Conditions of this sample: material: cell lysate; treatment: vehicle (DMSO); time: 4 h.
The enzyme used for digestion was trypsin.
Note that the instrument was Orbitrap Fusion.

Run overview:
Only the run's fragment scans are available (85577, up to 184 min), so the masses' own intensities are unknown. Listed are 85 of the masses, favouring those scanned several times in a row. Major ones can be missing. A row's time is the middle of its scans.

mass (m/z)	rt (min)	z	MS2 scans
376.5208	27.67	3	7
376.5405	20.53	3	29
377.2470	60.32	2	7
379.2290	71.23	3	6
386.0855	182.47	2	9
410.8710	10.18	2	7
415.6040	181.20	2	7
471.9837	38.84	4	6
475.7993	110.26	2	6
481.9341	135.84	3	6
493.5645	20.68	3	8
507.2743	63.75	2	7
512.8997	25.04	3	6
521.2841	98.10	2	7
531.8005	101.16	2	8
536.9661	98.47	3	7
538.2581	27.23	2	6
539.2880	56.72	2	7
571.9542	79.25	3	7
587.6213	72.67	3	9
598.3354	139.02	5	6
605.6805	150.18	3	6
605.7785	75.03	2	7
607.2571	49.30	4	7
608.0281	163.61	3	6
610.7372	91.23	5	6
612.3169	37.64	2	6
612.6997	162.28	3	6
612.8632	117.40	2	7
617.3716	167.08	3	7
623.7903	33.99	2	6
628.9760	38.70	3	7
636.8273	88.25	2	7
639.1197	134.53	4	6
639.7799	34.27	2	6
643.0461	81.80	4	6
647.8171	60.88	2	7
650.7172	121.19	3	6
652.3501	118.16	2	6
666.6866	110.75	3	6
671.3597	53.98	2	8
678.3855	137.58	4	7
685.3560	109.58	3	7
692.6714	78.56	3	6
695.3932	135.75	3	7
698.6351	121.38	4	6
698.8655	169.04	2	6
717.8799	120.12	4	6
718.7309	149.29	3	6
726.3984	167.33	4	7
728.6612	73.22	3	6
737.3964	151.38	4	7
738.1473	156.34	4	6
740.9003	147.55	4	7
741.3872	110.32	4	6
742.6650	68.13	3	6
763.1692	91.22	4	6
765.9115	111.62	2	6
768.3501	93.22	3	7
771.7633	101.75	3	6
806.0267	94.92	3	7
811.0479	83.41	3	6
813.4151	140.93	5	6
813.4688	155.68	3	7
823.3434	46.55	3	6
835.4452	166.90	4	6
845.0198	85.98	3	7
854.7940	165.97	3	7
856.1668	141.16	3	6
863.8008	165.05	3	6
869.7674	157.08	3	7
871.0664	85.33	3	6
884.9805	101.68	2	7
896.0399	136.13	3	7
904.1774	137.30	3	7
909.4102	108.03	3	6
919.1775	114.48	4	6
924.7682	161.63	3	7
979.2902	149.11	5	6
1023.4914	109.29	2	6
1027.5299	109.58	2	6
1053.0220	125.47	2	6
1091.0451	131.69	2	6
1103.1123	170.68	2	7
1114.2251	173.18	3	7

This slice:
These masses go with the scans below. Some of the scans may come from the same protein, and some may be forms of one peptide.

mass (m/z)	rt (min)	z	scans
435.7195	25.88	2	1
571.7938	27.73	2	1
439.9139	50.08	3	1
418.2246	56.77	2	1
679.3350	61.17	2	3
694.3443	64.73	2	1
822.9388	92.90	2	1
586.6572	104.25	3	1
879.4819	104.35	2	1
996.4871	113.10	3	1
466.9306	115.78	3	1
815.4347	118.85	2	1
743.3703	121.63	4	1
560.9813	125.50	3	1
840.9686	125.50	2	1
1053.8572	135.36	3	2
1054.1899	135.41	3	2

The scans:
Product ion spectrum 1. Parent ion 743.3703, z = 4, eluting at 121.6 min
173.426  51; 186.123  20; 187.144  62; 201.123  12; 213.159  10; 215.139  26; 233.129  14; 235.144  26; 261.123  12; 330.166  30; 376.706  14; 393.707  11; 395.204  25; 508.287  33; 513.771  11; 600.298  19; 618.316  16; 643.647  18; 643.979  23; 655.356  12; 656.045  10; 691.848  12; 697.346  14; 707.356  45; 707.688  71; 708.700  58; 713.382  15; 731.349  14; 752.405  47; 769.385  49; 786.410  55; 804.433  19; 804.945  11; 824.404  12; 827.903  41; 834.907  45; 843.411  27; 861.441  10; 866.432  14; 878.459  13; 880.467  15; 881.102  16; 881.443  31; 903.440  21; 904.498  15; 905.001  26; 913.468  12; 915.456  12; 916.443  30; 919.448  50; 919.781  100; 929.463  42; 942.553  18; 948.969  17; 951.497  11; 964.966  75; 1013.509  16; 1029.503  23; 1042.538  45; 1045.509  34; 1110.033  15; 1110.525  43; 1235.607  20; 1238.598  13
Candidate peptides:
1) TLDIGGDKEIPYMGLEKDENPFLGYR (confident, 98%)
From: Phosphoenolpyruvate-protein phosphotransferase (ptsP, A0AA41FHT9, Enterocloster citroniae)
What each peak is: 919.781 y24³⁺+i; 964.966 y16²⁺; 187.144 a2; 919.448 y24³⁺; 769.385 y13²⁺; 752.405 y6; 834.907 y14²⁺; 1042.538 b10; 1110.525 y9; 929.463 b9; 508.287 y4; 881.443 y23³⁺+i; 330.166 b3; 916.443 y15²⁺; 843.411 y22³⁺; 215.139 b2; 395.204 y3; 643.979 y16³⁺+i; 643.647 y16³⁺; 881.102 y23³⁺; 1110.033 b20²⁺; 233.129 PY-CO internal; 376.706 y6²⁺; 1238.598 y10; 655.356 y5; 824.404 y21³⁺; 261.123 PY internal

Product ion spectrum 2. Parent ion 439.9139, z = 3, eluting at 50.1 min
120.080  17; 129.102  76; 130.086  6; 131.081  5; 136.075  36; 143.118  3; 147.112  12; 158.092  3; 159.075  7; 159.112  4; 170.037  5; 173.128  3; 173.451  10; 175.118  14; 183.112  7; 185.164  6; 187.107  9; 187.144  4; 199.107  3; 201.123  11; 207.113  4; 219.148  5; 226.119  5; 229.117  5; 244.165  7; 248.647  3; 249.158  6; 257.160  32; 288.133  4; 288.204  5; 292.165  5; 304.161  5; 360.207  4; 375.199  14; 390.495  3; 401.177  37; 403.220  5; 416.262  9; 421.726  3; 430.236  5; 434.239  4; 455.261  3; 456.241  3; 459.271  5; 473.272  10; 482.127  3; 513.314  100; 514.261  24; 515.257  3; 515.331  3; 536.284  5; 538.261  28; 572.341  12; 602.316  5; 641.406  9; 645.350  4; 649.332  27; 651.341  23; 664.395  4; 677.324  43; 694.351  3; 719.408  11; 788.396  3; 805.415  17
Candidate peptides:
1) REDIYKPQLR (confident, 99%)
From: Phosphoenolpyruvate-protein phosphotransferase (ptsP, A0AA41FHT9, Enterocloster citroniae)
What each peak is: 513.314 y4; 677.324 b5; 401.177 b3; 136.075 immonium Y; 257.160 y4²⁺; 649.332 a5; 514.261 b4; 805.415 b6; 175.118 y1; 201.123 DI-CO internal; 416.262 y3; 641.406 y5; 292.165 YK internal; 226.119 PQ internal; 403.220 b6²⁺; 288.204 y2; 229.117 DI internal; 434.239 parent-NH3³⁺; 788.396 b6-NH3; 158.092 y1-NH3; 248.647 y4-NH3²⁺

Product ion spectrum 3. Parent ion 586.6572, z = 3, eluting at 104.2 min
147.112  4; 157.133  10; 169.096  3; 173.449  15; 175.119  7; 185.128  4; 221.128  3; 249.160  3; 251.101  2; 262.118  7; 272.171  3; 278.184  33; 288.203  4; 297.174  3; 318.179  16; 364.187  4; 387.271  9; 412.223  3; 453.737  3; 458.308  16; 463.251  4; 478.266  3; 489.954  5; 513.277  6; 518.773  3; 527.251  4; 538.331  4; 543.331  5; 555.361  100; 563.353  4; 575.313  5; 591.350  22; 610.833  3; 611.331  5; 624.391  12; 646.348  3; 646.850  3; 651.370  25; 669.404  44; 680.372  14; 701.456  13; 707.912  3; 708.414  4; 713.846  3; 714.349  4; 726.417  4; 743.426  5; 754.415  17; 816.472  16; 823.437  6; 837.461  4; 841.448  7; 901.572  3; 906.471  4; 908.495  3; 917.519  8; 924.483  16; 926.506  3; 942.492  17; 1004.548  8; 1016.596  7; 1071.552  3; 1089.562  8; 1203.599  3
Candidate peptides:
1) KVSYLYSTFNPAVLR (confident, 99%)
From: Phosphoenolpyruvate-protein phosphotransferase (ptsP, A0AA41FHT9, Enterocloster citroniae)
What each peak is: 555.361 y5; 669.404 y6; 278.184 y5²⁺; 591.350 b5; 942.492 b8; 754.415 b6; 816.472 y7; 924.483 b8-H2O; 458.308 y4; 387.271 y3; 1089.562 b9; 917.519 y8; 1004.548 y9; 262.118 FN internal; 175.119 y1; 841.448 b7; 823.437 b7-H2O; 538.331 y5-NH3; 563.353 a5; 288.203 y2; 726.417 a6; 364.187 SYL internal; 527.251 SYLY internal; 463.251 VSYL internal; 1071.552 b9-H2O; 1203.599 b10; 478.266 b4; 169.096 PA internal; 412.223 b7-H2O²⁺; 251.101 SY internal

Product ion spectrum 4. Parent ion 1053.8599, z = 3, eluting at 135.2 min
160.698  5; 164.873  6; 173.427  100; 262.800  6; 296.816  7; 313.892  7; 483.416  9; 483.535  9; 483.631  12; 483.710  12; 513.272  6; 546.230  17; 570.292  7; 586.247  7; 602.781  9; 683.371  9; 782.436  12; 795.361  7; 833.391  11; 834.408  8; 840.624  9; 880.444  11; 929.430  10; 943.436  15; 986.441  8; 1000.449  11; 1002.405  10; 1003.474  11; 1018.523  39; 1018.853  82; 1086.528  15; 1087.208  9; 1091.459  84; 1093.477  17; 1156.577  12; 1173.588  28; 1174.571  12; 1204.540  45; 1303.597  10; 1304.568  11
Candidate peptides:
1) FGGTVNAQEVGLPVTQSGLVLPC[+58.0055]GASGRWEA at M+1 (tentative, 60%)
From: 23S rRNA (Cytosine1962-C5)-methyltransferase (ABID13_002291, A0ABV2FXA9, Enterocloster citroniae), if the peptide is right
What each peak is: 1091.459 y10; 1204.540 y11; 1173.588 b12; 546.230 y10²⁺; 1156.577 b12-NH3; 833.391 y8; 1003.474 b10; 1303.597 y12; 602.781 y11²⁺; 986.441 b10-NH3; 570.292 PVTQSG internal

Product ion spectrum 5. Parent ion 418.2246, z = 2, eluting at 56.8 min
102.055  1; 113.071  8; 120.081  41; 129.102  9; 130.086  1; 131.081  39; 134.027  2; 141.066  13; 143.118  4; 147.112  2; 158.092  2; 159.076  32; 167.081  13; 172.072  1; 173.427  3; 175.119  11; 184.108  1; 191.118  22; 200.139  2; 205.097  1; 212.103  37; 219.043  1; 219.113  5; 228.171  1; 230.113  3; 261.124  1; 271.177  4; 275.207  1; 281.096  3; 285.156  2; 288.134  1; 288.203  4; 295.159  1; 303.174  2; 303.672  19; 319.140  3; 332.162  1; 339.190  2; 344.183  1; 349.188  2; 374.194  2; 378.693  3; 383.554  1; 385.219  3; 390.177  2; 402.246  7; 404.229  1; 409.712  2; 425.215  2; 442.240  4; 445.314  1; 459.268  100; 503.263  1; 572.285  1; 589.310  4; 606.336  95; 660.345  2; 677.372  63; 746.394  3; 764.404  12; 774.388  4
Candidate peptides:
1) ASAFGNIR (confident, 99%)
From: Phosphoenolpyruvate-protein phosphotransferase (ptsP, A0AA41FHT9, Enterocloster citroniae)
What each peak is: 459.268 y4; 606.336 y5; 677.372 y6; 120.081 immonium F; 131.081 a2; 212.103 b3-H2O; 159.076 b2; 191.118 AF-CO internal; 303.672 y5²⁺; 141.066 b2-H2O; 764.404 y7; 175.119 y1; 402.246 y3; 219.113 AF internal; 442.240 y4-NH3; 288.203 y2; 271.177 y2-NH3; 589.310 y5-NH3; 319.140 FGN internal; 746.394 y7-H2O; 230.113 b3; 385.219 y3-NH3; 158.092 y1-NH3; 409.712 parent-NH3²⁺; 660.345 y6-NH3; 390.177 AFGN internal; 285.156 GNI internal; 374.194 y7-NH3²⁺; 339.190 y6²⁺; 205.097 FG internal; 295.159 y5-NH3²⁺; 172.072 GN internal

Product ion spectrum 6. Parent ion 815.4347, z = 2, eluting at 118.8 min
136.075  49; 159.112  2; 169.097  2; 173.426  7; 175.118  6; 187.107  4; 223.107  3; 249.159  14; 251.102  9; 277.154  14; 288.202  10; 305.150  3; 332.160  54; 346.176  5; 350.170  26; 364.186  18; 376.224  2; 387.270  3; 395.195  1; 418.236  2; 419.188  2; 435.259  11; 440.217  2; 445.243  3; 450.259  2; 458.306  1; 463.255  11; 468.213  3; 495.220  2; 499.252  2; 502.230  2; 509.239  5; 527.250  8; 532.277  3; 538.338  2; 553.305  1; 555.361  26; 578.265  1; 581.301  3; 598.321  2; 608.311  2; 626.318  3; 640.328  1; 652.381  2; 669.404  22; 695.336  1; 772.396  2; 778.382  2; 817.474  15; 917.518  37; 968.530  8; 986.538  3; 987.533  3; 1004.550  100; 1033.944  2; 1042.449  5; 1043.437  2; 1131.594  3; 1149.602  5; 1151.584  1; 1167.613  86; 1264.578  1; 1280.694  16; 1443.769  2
Compared with scan 3, this peptide measures about 128.09 Da lighter. Shared peaks include that scan's y1, y2, y3, y4, y5, y6, y8 and y9. Shifted by that mass: that scan's b4 to 350.170 (b3 here), b5 to 463.255 (b4 here), b6 to 626.318 (b5 here).
Candidate peptides:
1) VSYLYSTFNPAVLR (confident, 99%)
From: Phosphoenolpyruvate-protein phosphotransferase (ptsP, A0AA41FHT9, Enterocloster citroniae)
What each peak is: 1004.550 y9; 1167.613 y10; 332.160 b3-H2O; 136.075 immonium Y; 917.518 y8; 350.170 b3; 555.361 y5; 669.404 y6; 364.186 SYL internal; 1280.694 y11; 249.159 YL-CO internal; 277.154 YL internal; 463.255 b4; 435.259 a4; 288.202 y2; 251.102 SY internal; 527.250 SYLY internal; 175.118 y1; 346.176 SYL-H2O internal; 1149.602 y10-H2O; 187.107 b2; 223.107 SY-CO internal; 987.533 y9-NH3; 626.318 b5; 986.538 y9-H2O; 387.270 y3; 445.243 b4-H2O; 538.338 y5-NH3; 169.097 b2-H2O; 598.321 a5; 608.311 b5-H2O; 440.217 YLY internal; 1443.769 y12; 159.112 a2; 450.259 y8-H2O²⁺; 652.381 y6-NH3; 458.306 y4; 695.336 b6-H2O

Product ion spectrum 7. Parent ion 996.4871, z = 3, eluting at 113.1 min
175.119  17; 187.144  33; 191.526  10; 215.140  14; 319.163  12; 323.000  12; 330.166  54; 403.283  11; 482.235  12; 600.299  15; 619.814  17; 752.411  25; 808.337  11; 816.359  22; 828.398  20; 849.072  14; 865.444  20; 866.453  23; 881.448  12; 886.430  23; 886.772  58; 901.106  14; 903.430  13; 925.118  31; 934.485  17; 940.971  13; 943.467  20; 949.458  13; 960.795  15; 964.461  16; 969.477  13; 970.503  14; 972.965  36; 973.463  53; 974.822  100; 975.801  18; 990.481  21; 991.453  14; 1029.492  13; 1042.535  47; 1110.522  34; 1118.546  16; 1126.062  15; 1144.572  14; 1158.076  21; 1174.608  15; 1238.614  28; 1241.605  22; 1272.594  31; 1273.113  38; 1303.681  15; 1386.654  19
Candidate peptides:
1) TLDIGGDKEIPYM(+15.99)GLEKDENPFLGYR at M+1 (fairly confident, 90%)
From: Phosphoenolpyruvate-protein phosphotransferase (ptsP, A0AA41FHT9, Enterocloster citroniae)
What each peak is: 974.822 parent-CH4SO³⁺; 886.772 y23³⁺+i; 330.166 b3; 973.463 y16²⁺+i; 1042.535 b10; 972.965 y16²⁺; 1110.522 y9; 187.144 a2; 1272.594 y22²⁺; 1238.614 y10; 752.411 y6; 866.453 y7; 886.430 y23³⁺; 990.481 parent-NH3³⁺; 1158.076 y19²⁺; 1386.654 y24²⁺; 619.814 y10²⁺; 175.119 y1; 964.461 y16-NH3²⁺; 215.140 b2; 1029.492 y17²⁺

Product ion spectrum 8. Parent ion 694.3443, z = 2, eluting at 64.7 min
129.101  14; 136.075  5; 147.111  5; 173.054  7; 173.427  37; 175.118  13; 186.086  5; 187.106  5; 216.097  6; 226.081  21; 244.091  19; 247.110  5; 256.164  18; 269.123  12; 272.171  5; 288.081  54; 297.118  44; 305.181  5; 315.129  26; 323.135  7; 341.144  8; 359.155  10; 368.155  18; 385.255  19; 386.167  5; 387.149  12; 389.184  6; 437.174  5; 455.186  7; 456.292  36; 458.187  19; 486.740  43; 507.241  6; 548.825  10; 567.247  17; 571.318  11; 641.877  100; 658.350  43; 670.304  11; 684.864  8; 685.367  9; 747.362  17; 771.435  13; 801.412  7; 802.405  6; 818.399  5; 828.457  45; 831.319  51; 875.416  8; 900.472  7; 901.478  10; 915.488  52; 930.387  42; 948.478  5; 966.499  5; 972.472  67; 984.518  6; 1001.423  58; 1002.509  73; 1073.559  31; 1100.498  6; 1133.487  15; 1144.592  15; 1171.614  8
Candidate peptides:
1) ENAASSGLSDAPIR (confident, 99%)
From: a variant or close relative of 23S rRNA (Cytosine1962-C5)-methyltransferase (ABID13_002291, A0ABV2FXA9, Enterocloster citroniae)
What each peak is: 1002.509 y10; 915.488 y9; 828.457 y8; 297.118 b3-H2O; 658.350 y6; 456.292 y4; 1073.559 y11; 315.129 b3; 226.081 b2-H2O; 385.255 y3; 244.091 b2; 368.155 b4-H2O; 1144.592 y12; 771.435 y7; 175.118 y1; 571.318 y5; 455.186 b5-H2O; 984.518 y10-H2O; 216.097 a2; 186.086 NA internal; 386.167 b4

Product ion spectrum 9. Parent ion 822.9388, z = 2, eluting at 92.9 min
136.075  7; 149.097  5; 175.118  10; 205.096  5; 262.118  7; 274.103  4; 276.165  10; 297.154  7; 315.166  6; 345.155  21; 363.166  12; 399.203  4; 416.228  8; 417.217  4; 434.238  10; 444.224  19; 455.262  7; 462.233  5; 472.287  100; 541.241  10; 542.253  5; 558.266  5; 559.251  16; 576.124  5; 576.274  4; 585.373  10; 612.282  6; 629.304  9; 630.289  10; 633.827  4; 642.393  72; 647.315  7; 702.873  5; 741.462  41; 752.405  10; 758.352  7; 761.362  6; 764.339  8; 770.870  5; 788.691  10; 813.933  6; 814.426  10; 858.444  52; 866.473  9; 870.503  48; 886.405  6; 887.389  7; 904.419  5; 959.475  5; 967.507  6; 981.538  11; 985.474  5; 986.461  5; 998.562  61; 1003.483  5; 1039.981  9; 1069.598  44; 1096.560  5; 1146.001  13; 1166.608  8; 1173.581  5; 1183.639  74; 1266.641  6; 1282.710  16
Candidate peptides:
1) FGGTVNAQEVGLPVTR (confident, 99%)
From: a variant or close relative of 23S rRNA (Cytosine1962-C5)-methyltransferase (ABID13_002291, A0ABV2FXA9, Enterocloster citroniae)
What each peak is: 472.287 y4; 1183.639 y11; 642.393 y6; 998.562 y9; 870.503 y8; 1069.598 y10; 741.462 y7; 345.155 b4-H2O; 444.224 b5-H2O; 559.251 b6-NH3; 1282.710 y12; 363.166 b4; 981.538 y9-NH3; 630.289 b7-NH3; 585.373 y5; 276.165 y2; 434.238 a5; 175.118 y1; 814.426 parent-NH3²⁺; 629.304 b7-H2O; 1166.608 y11-NH3; 887.389 b9-NH3; 297.154 TVN-H2O internal; 262.118 b3; 647.315 b7; 455.262 y4-NH3; 758.352 b8-NH3; 813.933 parent-H2O²⁺; 315.166 TVN internal; 886.405 b9-H2O; 986.461 b10-NH3; 1003.483 b10; 558.266 b6-H2O; 462.233 b5; 985.474 b10-H2O; 205.096 b2; 1173.581 b12; 904.419 b9; 576.274 b6

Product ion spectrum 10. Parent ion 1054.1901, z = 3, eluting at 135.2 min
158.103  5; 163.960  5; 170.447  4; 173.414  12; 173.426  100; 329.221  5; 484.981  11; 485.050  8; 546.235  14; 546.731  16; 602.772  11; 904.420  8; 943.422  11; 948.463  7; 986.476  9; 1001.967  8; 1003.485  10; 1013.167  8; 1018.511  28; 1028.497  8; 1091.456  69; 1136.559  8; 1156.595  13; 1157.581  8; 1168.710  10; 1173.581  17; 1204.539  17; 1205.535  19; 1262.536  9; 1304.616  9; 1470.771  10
Candidate peptides:
1) FGGTVNAQEVGLPVTQSGLVLPC[+58.0055]GASGRWEA at M+2 (tentative, 55%)
From: 23S rRNA (Cytosine1962-C5)-methyltransferase (ABID13_002291, A0ABV2FXA9, Enterocloster citroniae), if the peptide is right
What each peak is: 1091.456 y10; 1205.535 y11+i; 1173.581 b12; 1204.539 y11; 546.235 y10²⁺; 602.772 y11²⁺; 1003.485 b10; 1470.771 b15; 986.476 b10-NH3; 904.420 b9

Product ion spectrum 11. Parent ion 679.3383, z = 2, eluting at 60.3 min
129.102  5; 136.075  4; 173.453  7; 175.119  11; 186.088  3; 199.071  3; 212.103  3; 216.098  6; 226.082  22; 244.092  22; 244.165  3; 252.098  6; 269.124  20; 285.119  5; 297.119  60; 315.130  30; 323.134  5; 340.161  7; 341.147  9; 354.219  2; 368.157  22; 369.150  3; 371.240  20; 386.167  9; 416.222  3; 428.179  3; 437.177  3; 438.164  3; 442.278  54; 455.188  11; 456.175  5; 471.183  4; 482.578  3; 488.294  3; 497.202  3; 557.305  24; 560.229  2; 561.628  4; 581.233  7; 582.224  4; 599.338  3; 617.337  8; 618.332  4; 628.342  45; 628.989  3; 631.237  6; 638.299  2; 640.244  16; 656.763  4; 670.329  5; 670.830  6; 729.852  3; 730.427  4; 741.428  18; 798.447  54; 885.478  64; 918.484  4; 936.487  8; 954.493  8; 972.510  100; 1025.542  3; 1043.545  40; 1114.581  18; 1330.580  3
Candidate peptides:
1) ENAASSGLADAPVR (confident, 99%)
From: 23S rRNA (Cytosine1962-C5)-methyltransferase (ABID13_002291, A0ABV2FXA9, Enterocloster citroniae)
What each peak is: 972.510 y10; 885.478 y9; 297.119 b3-H2O; 442.278 y4; 798.447 y8; 628.342 y6; 1043.545 y11; 315.130 b3; 557.305 y5; 226.082 b2-H2O; 368.157 b4-H2O; 244.092 b2; 371.240 y3; 741.428 y7; 1114.581 y12; 175.119 y1; 455.188 b5-H2O; 386.167 b4; 954.493 y10-H2O; 670.830 parent-NH3²⁺; 216.098 a2; 456.175 b5-NH3; 670.329 parent-H2O²⁺; 186.088 NA internal; 1025.542 y11-H2O; 560.229 b6

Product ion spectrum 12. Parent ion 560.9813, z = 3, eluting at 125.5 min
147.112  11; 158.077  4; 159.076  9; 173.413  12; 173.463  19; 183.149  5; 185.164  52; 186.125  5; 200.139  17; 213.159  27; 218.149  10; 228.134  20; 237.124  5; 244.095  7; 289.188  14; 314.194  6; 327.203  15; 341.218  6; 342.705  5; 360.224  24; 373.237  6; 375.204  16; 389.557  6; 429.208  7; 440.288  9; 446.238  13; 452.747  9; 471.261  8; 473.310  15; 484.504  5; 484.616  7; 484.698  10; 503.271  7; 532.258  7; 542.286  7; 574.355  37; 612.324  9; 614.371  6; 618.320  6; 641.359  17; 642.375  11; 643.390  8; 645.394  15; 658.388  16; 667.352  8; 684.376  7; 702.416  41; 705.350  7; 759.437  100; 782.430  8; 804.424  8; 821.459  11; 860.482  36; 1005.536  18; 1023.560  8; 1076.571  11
Candidate peptides:
1) VLNLFAYTGGATLAAAK (confident, 99%)
From: 23S rRNA (Cytosine1962-C5)-methyltransferase (ABID13_002291, A0ABV2FXA9, Enterocloster citroniae)
What each peak is: 759.437 y9; 185.164 a2; 702.416 y8; 574.355 y6; 860.482 y10; 213.159 b2; 360.224 y4; 228.134 LN internal; 1005.536 y11-H2O; 200.139 y2-H2O; 641.359 b6-NH3; 375.204 NLF internal; 658.388 b6; 645.394 y7; 473.310 y5; 327.203 b3; 289.188 y3; 446.238 NLFA internal; 1076.571 y12-H2O; 147.112 y1; 821.459 b7; 218.149 y2; 440.288 b4; 159.076 TG internal; 612.324 y13-H2O²⁺; 782.430 y16-H2O²⁺; 804.424 b7-NH3; 1023.560 y11; 503.271 y11-H2O²⁺; 341.218 LNL internal; 314.194 y7-H2O²⁺; 342.705 y8-H2O²⁺

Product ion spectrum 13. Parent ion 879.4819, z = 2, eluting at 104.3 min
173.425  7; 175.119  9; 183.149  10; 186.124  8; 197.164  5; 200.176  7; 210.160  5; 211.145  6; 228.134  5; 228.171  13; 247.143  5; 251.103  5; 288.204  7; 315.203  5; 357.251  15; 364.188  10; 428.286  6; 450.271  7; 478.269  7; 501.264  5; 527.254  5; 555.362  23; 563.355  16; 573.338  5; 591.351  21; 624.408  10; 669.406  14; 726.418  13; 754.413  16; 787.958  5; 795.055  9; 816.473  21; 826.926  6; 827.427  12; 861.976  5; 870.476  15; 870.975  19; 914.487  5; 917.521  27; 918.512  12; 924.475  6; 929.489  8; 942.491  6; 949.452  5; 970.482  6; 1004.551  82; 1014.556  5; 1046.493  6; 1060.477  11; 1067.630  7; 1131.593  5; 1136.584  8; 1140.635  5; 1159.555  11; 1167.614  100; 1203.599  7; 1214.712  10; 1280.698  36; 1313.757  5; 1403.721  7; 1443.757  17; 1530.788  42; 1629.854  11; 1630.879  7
Same neutral mass as scan 3, at another charge and at about the same time. Recurring here: that scan's b10, y1, y2, y5, y6, y7, y8 and y9.
Candidate peptides:
1) KVSYLYSTFNPAVLR (confident, 99%)
From: Phosphoenolpyruvate-protein phosphotransferase (ptsP, A0AA41FHT9, Enterocloster citroniae)
What each peak is: 1167.614 y10; 1004.551 y9; 1530.788 y13; 1280.698 y11; 917.521 y8; 555.362 y5; 816.473 y7; 591.351 b5; 870.975 parent-NH3²⁺; 1443.757 y12; 563.355 a5; 754.413 b6; 870.476 parent-H2O²⁺; 669.406 y6; 228.171 b2; 726.418 a6; 1629.854 y14; 364.188 SYL internal; 175.119 y1; 450.271 a4; 478.269 b4; 288.204 y2; 1203.599 b10; 200.176 a2; 924.475 b8-H2O; 211.145 b2-NH3; 942.491 b8; 251.103 SY internal; 527.254 SYLY internal; 315.203 b3; 210.160 b2-H2O; 573.338 b5-H2O

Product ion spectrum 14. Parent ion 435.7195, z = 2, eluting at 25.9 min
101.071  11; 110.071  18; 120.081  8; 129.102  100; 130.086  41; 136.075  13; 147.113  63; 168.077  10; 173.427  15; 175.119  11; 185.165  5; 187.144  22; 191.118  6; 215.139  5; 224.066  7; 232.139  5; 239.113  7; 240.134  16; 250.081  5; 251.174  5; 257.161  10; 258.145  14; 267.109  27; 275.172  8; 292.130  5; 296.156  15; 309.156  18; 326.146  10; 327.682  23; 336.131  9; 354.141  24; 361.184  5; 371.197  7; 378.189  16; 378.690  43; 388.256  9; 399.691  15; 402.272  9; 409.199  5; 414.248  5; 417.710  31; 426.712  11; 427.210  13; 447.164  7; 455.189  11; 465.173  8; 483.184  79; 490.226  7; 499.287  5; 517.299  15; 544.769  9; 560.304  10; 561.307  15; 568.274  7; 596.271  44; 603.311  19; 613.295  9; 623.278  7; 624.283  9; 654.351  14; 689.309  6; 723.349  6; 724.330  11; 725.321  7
Candidate peptides:
1) SEHELAGK (doubtful, 35%)
What each peak is: 129.102 y1-H2O; 483.184 b4; 147.113 y1; 596.271 b5; 130.086 y1-NH3; 267.109 EH internal; 354.141 b3; 327.682 y6²⁺; 110.071 immonium H; 517.299 y5; 258.145 y3-NH3; 427.210 parent-NH3²⁺; 724.330 b7; 426.712 parent-H2O²⁺; 455.189 a4; 326.146 a3; 257.161 y3-H2O; 388.256 y4; 336.131 b3-H2O; 275.172 y3; 465.173 b4-H2O; 568.274 a5; 239.113 EH-CO internal; 499.287 y5-H2O

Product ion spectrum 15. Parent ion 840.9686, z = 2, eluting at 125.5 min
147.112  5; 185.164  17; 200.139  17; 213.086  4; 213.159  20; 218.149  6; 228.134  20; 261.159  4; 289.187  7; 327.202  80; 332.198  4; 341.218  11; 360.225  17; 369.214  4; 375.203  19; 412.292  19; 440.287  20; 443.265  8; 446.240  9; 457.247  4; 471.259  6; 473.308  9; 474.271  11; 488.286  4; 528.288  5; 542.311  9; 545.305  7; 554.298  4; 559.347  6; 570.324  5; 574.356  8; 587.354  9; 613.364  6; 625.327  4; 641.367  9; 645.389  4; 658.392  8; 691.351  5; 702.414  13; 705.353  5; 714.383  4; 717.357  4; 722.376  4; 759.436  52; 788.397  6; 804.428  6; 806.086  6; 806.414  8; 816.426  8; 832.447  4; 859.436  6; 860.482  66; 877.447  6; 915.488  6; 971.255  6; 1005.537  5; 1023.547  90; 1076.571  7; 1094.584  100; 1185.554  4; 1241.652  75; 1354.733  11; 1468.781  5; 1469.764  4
Same neutral mass as scan 12, in a different charge state and at about the same time. Recurring here: scan 12's y4, y5, y6, y7, y8, y9, y10 and y11.
Candidate peptides:
1) VLNLFAYTGGATLAAAK (confident, 99%)
From: 23S rRNA (Cytosine1962-C5)-methyltransferase (ABID13_002291, A0ABV2FXA9, Enterocloster citroniae)
What each peak is: 1094.584 y12; 1023.547 y11; 327.202 b3; 1241.652 y13; 860.482 y10; 759.436 y9; 228.134 LN internal; 213.159 b2; 440.287 b4; 412.292 a4; 375.203 NLF internal; 200.139 y2-H2O; 185.164 a2; 360.225 y4; 702.414 y8; 341.218 LNL internal; 1354.733 y14; 587.354 b5; 446.240 NLFA internal; 641.367 b6-NH3; 473.308 y5; 574.356 y6; 658.392 b6; 289.187 y3; 1076.571 y12-H2O; 218.149 y2; 804.428 b7-NH3; 1005.537 y11-H2O; 570.324 b5-NH3; 147.112 y1; 1468.781 y15; 332.198 LFA internal; 261.159 LF internal; 645.389 y7; 488.286 LNLF internal

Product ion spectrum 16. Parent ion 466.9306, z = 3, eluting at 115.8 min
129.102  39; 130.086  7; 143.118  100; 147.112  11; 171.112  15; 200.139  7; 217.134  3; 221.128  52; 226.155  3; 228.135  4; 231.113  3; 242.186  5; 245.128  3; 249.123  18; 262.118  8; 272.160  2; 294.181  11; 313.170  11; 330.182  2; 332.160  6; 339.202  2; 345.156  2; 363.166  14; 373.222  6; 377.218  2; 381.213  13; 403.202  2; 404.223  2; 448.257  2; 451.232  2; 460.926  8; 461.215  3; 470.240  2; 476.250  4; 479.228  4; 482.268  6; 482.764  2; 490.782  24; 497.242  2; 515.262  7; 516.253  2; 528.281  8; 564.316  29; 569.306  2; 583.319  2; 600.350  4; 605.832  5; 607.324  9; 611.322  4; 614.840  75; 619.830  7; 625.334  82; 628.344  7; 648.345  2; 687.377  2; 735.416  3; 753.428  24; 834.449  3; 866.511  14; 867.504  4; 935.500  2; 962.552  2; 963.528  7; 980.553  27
Candidate peptides:
1) GLTFNLKPFSFK (confident, 99%)
From: 23S rRNA (Cytosine1962-C5)-methyltransferase (ABID13_002291, A0ABV2FXA9, Enterocloster citroniae)
What each peak is: 143.118 a2; 625.334 y5; 614.840 y10²⁺; 221.128 TF-CO internal; 129.102 y1-H2O; 564.316 y9²⁺; 980.553 y8; 490.782 y8²⁺; 753.428 y6; 249.123 TF internal; 171.112 b2; 866.511 y7; 363.166 TFN internal; 381.213 y3; 147.112 y1; 294.181 y2; 313.170 y5²⁺; 607.324 y5-H2O; 528.281 y4; 262.118 FN internal; 460.926 parent-H2O³⁺; 963.528 y8-NH3; 628.344 b6-H2O; 130.086 y1-NH3; 515.262 b5-H2O; 200.139 NL-CO internal; 332.160 PFS internal; 482.268 y8-NH3²⁺; 373.222 KPF internal; 605.832 y10-H2O²⁺; 242.186 LK internal; 476.250 LTFN internal; 228.135 NL internal; 479.228 PFSF internal; 735.416 y6-H2O; 245.128 PF internal; 231.113 TF-H2O internal; 217.134 PF-CO internal; 226.155 KP internal; 377.218 y6²⁺; 345.156 TFN-H2O internal; 272.160 b3; 962.552 y8-H2O

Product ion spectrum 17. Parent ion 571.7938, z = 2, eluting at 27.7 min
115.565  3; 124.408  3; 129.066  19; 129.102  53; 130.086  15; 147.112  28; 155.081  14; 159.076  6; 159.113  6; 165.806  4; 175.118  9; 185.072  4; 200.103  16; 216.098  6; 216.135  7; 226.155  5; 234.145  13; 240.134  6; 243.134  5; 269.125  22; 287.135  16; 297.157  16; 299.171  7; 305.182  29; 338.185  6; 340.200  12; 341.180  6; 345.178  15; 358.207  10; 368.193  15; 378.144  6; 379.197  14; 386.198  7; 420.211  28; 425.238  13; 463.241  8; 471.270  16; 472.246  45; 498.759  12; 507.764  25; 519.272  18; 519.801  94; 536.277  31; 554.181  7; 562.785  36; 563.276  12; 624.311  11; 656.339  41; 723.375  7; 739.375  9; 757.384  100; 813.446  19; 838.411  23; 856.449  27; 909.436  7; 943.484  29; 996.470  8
Candidate peptides:
1) AGASVTHVDASK (confident, 99%)
From: 23S rRNA (Cytosine1962-C5)-methyltransferase (ABID13_002291, A0ABV2FXA9, Enterocloster citroniae)
What each peak is: 757.384 y7; 129.102 y1-H2O; 472.246 y9²⁺; 656.339 y6; 562.785 parent-H2O²⁺; 536.277 y11²⁺; 943.484 y9; 305.182 y3; 147.112 y1; 420.211 y4; 856.449 y8; 507.764 y10²⁺; 838.411 b9; 269.125 b4-H2O; 129.066 b2; 519.272 y5; 200.103 b3; 287.135 b4; 368.193 b5-H2O; 130.086 y1-NH3; 379.197 y7²⁺; 234.145 y2; 498.759 y10-H2O²⁺; 563.276 parent-NH3²⁺; 624.311 b7; 358.207 a5; 739.375 y7-H2O; 996.470 b11; 463.241 y9-H2O²⁺; 216.135 y2-H2O; 723.375 b8; 909.436 b10; 386.198 b5; 159.076 AS internal; 216.098 GAS internal

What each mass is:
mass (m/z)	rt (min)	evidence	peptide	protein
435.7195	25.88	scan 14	SEHELAGK (only a guess)	-
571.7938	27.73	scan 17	AGASVTHVDASK	23S rRNA (Cytosine1962-C5)-methyltransferase (A0ABV2FXA9)
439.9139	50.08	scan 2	REDIYKPQLR	ptsP
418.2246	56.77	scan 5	ASAFGNIR	ptsP
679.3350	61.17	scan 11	ENAASSGLADAPVR	23S rRNA (Cytosine1962-C5)-methyltransferase (A0ABV2FXA9)
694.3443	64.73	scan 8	ENAASSGLSDAPIR	a variant or close relative of 23S rRNA (Cytosine1962-C5)-methyltransferase (A0ABV2FXA9)
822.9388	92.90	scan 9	FGGTVNAQEVGLPVTR	a variant or close relative of 23S rRNA (Cytosine1962-C5)-methyltransferase (A0ABV2FXA9)
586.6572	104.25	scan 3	KVSYLYSTFNPAVLR	ptsP
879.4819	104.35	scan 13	KVSYLYSTFNPAVLR	ptsP
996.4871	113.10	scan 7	TLDIGGDKEIPYM(+15.99)GLEKDENPFLGYR at M+1	ptsP
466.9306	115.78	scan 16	GLTFNLKPFSFK	23S rRNA (Cytosine1962-C5)-methyltransferase (A0ABV2FXA9)
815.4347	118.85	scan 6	VSYLYSTFNPAVLR	ptsP
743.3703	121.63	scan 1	TLDIGGDKEIPYMGLEKDENPFLGYR	ptsP
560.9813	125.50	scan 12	VLNLFAYTGGATLAAAK	23S rRNA (Cytosine1962-C5)-methyltransferase (A0ABV2FXA9)
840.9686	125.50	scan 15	VLNLFAYTGGATLAAAK	23S rRNA (Cytosine1962-C5)-methyltransferase (A0ABV2FXA9)
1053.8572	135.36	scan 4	FGGTVNAQEVGLPVTQSGLVLPC[+58.0055]GASGRWEA at M+1 (uncertain)	23S rRNA (Cytosine1962-C5)-methyltransferase (A0ABV2FXA9), if the peptide is right
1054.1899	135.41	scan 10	FGGTVNAQEVGLPVTQSGLVLPC[+58.0055]GASGRWEA at M+2 (uncertain)	23S rRNA (Cytosine1962-C5)-methyltransferase (A0ABV2FXA9), if the peptide is right

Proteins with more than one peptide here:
- Scans 1, 2, 3, 5, 6, 7 and 13: 5 peptides of Phosphoenolpyruvate-protein phosphotransferase (ptsP, A0AA41FHT9, Enterocloster citroniae). These scans cover residues 331-356, 365-374, 379-386 and 468-482 of its 573 residues.
- Scans 8, 9, 11, 12, 15, 16 and 17: 6 peptides of 23S rRNA (Cytosine1962-C5)-methyltransferase (ABID13_002291, A0ABV2FXA9, Enterocloster citroniae) or of its close relatives. Scans 4 and 10 may belong here too.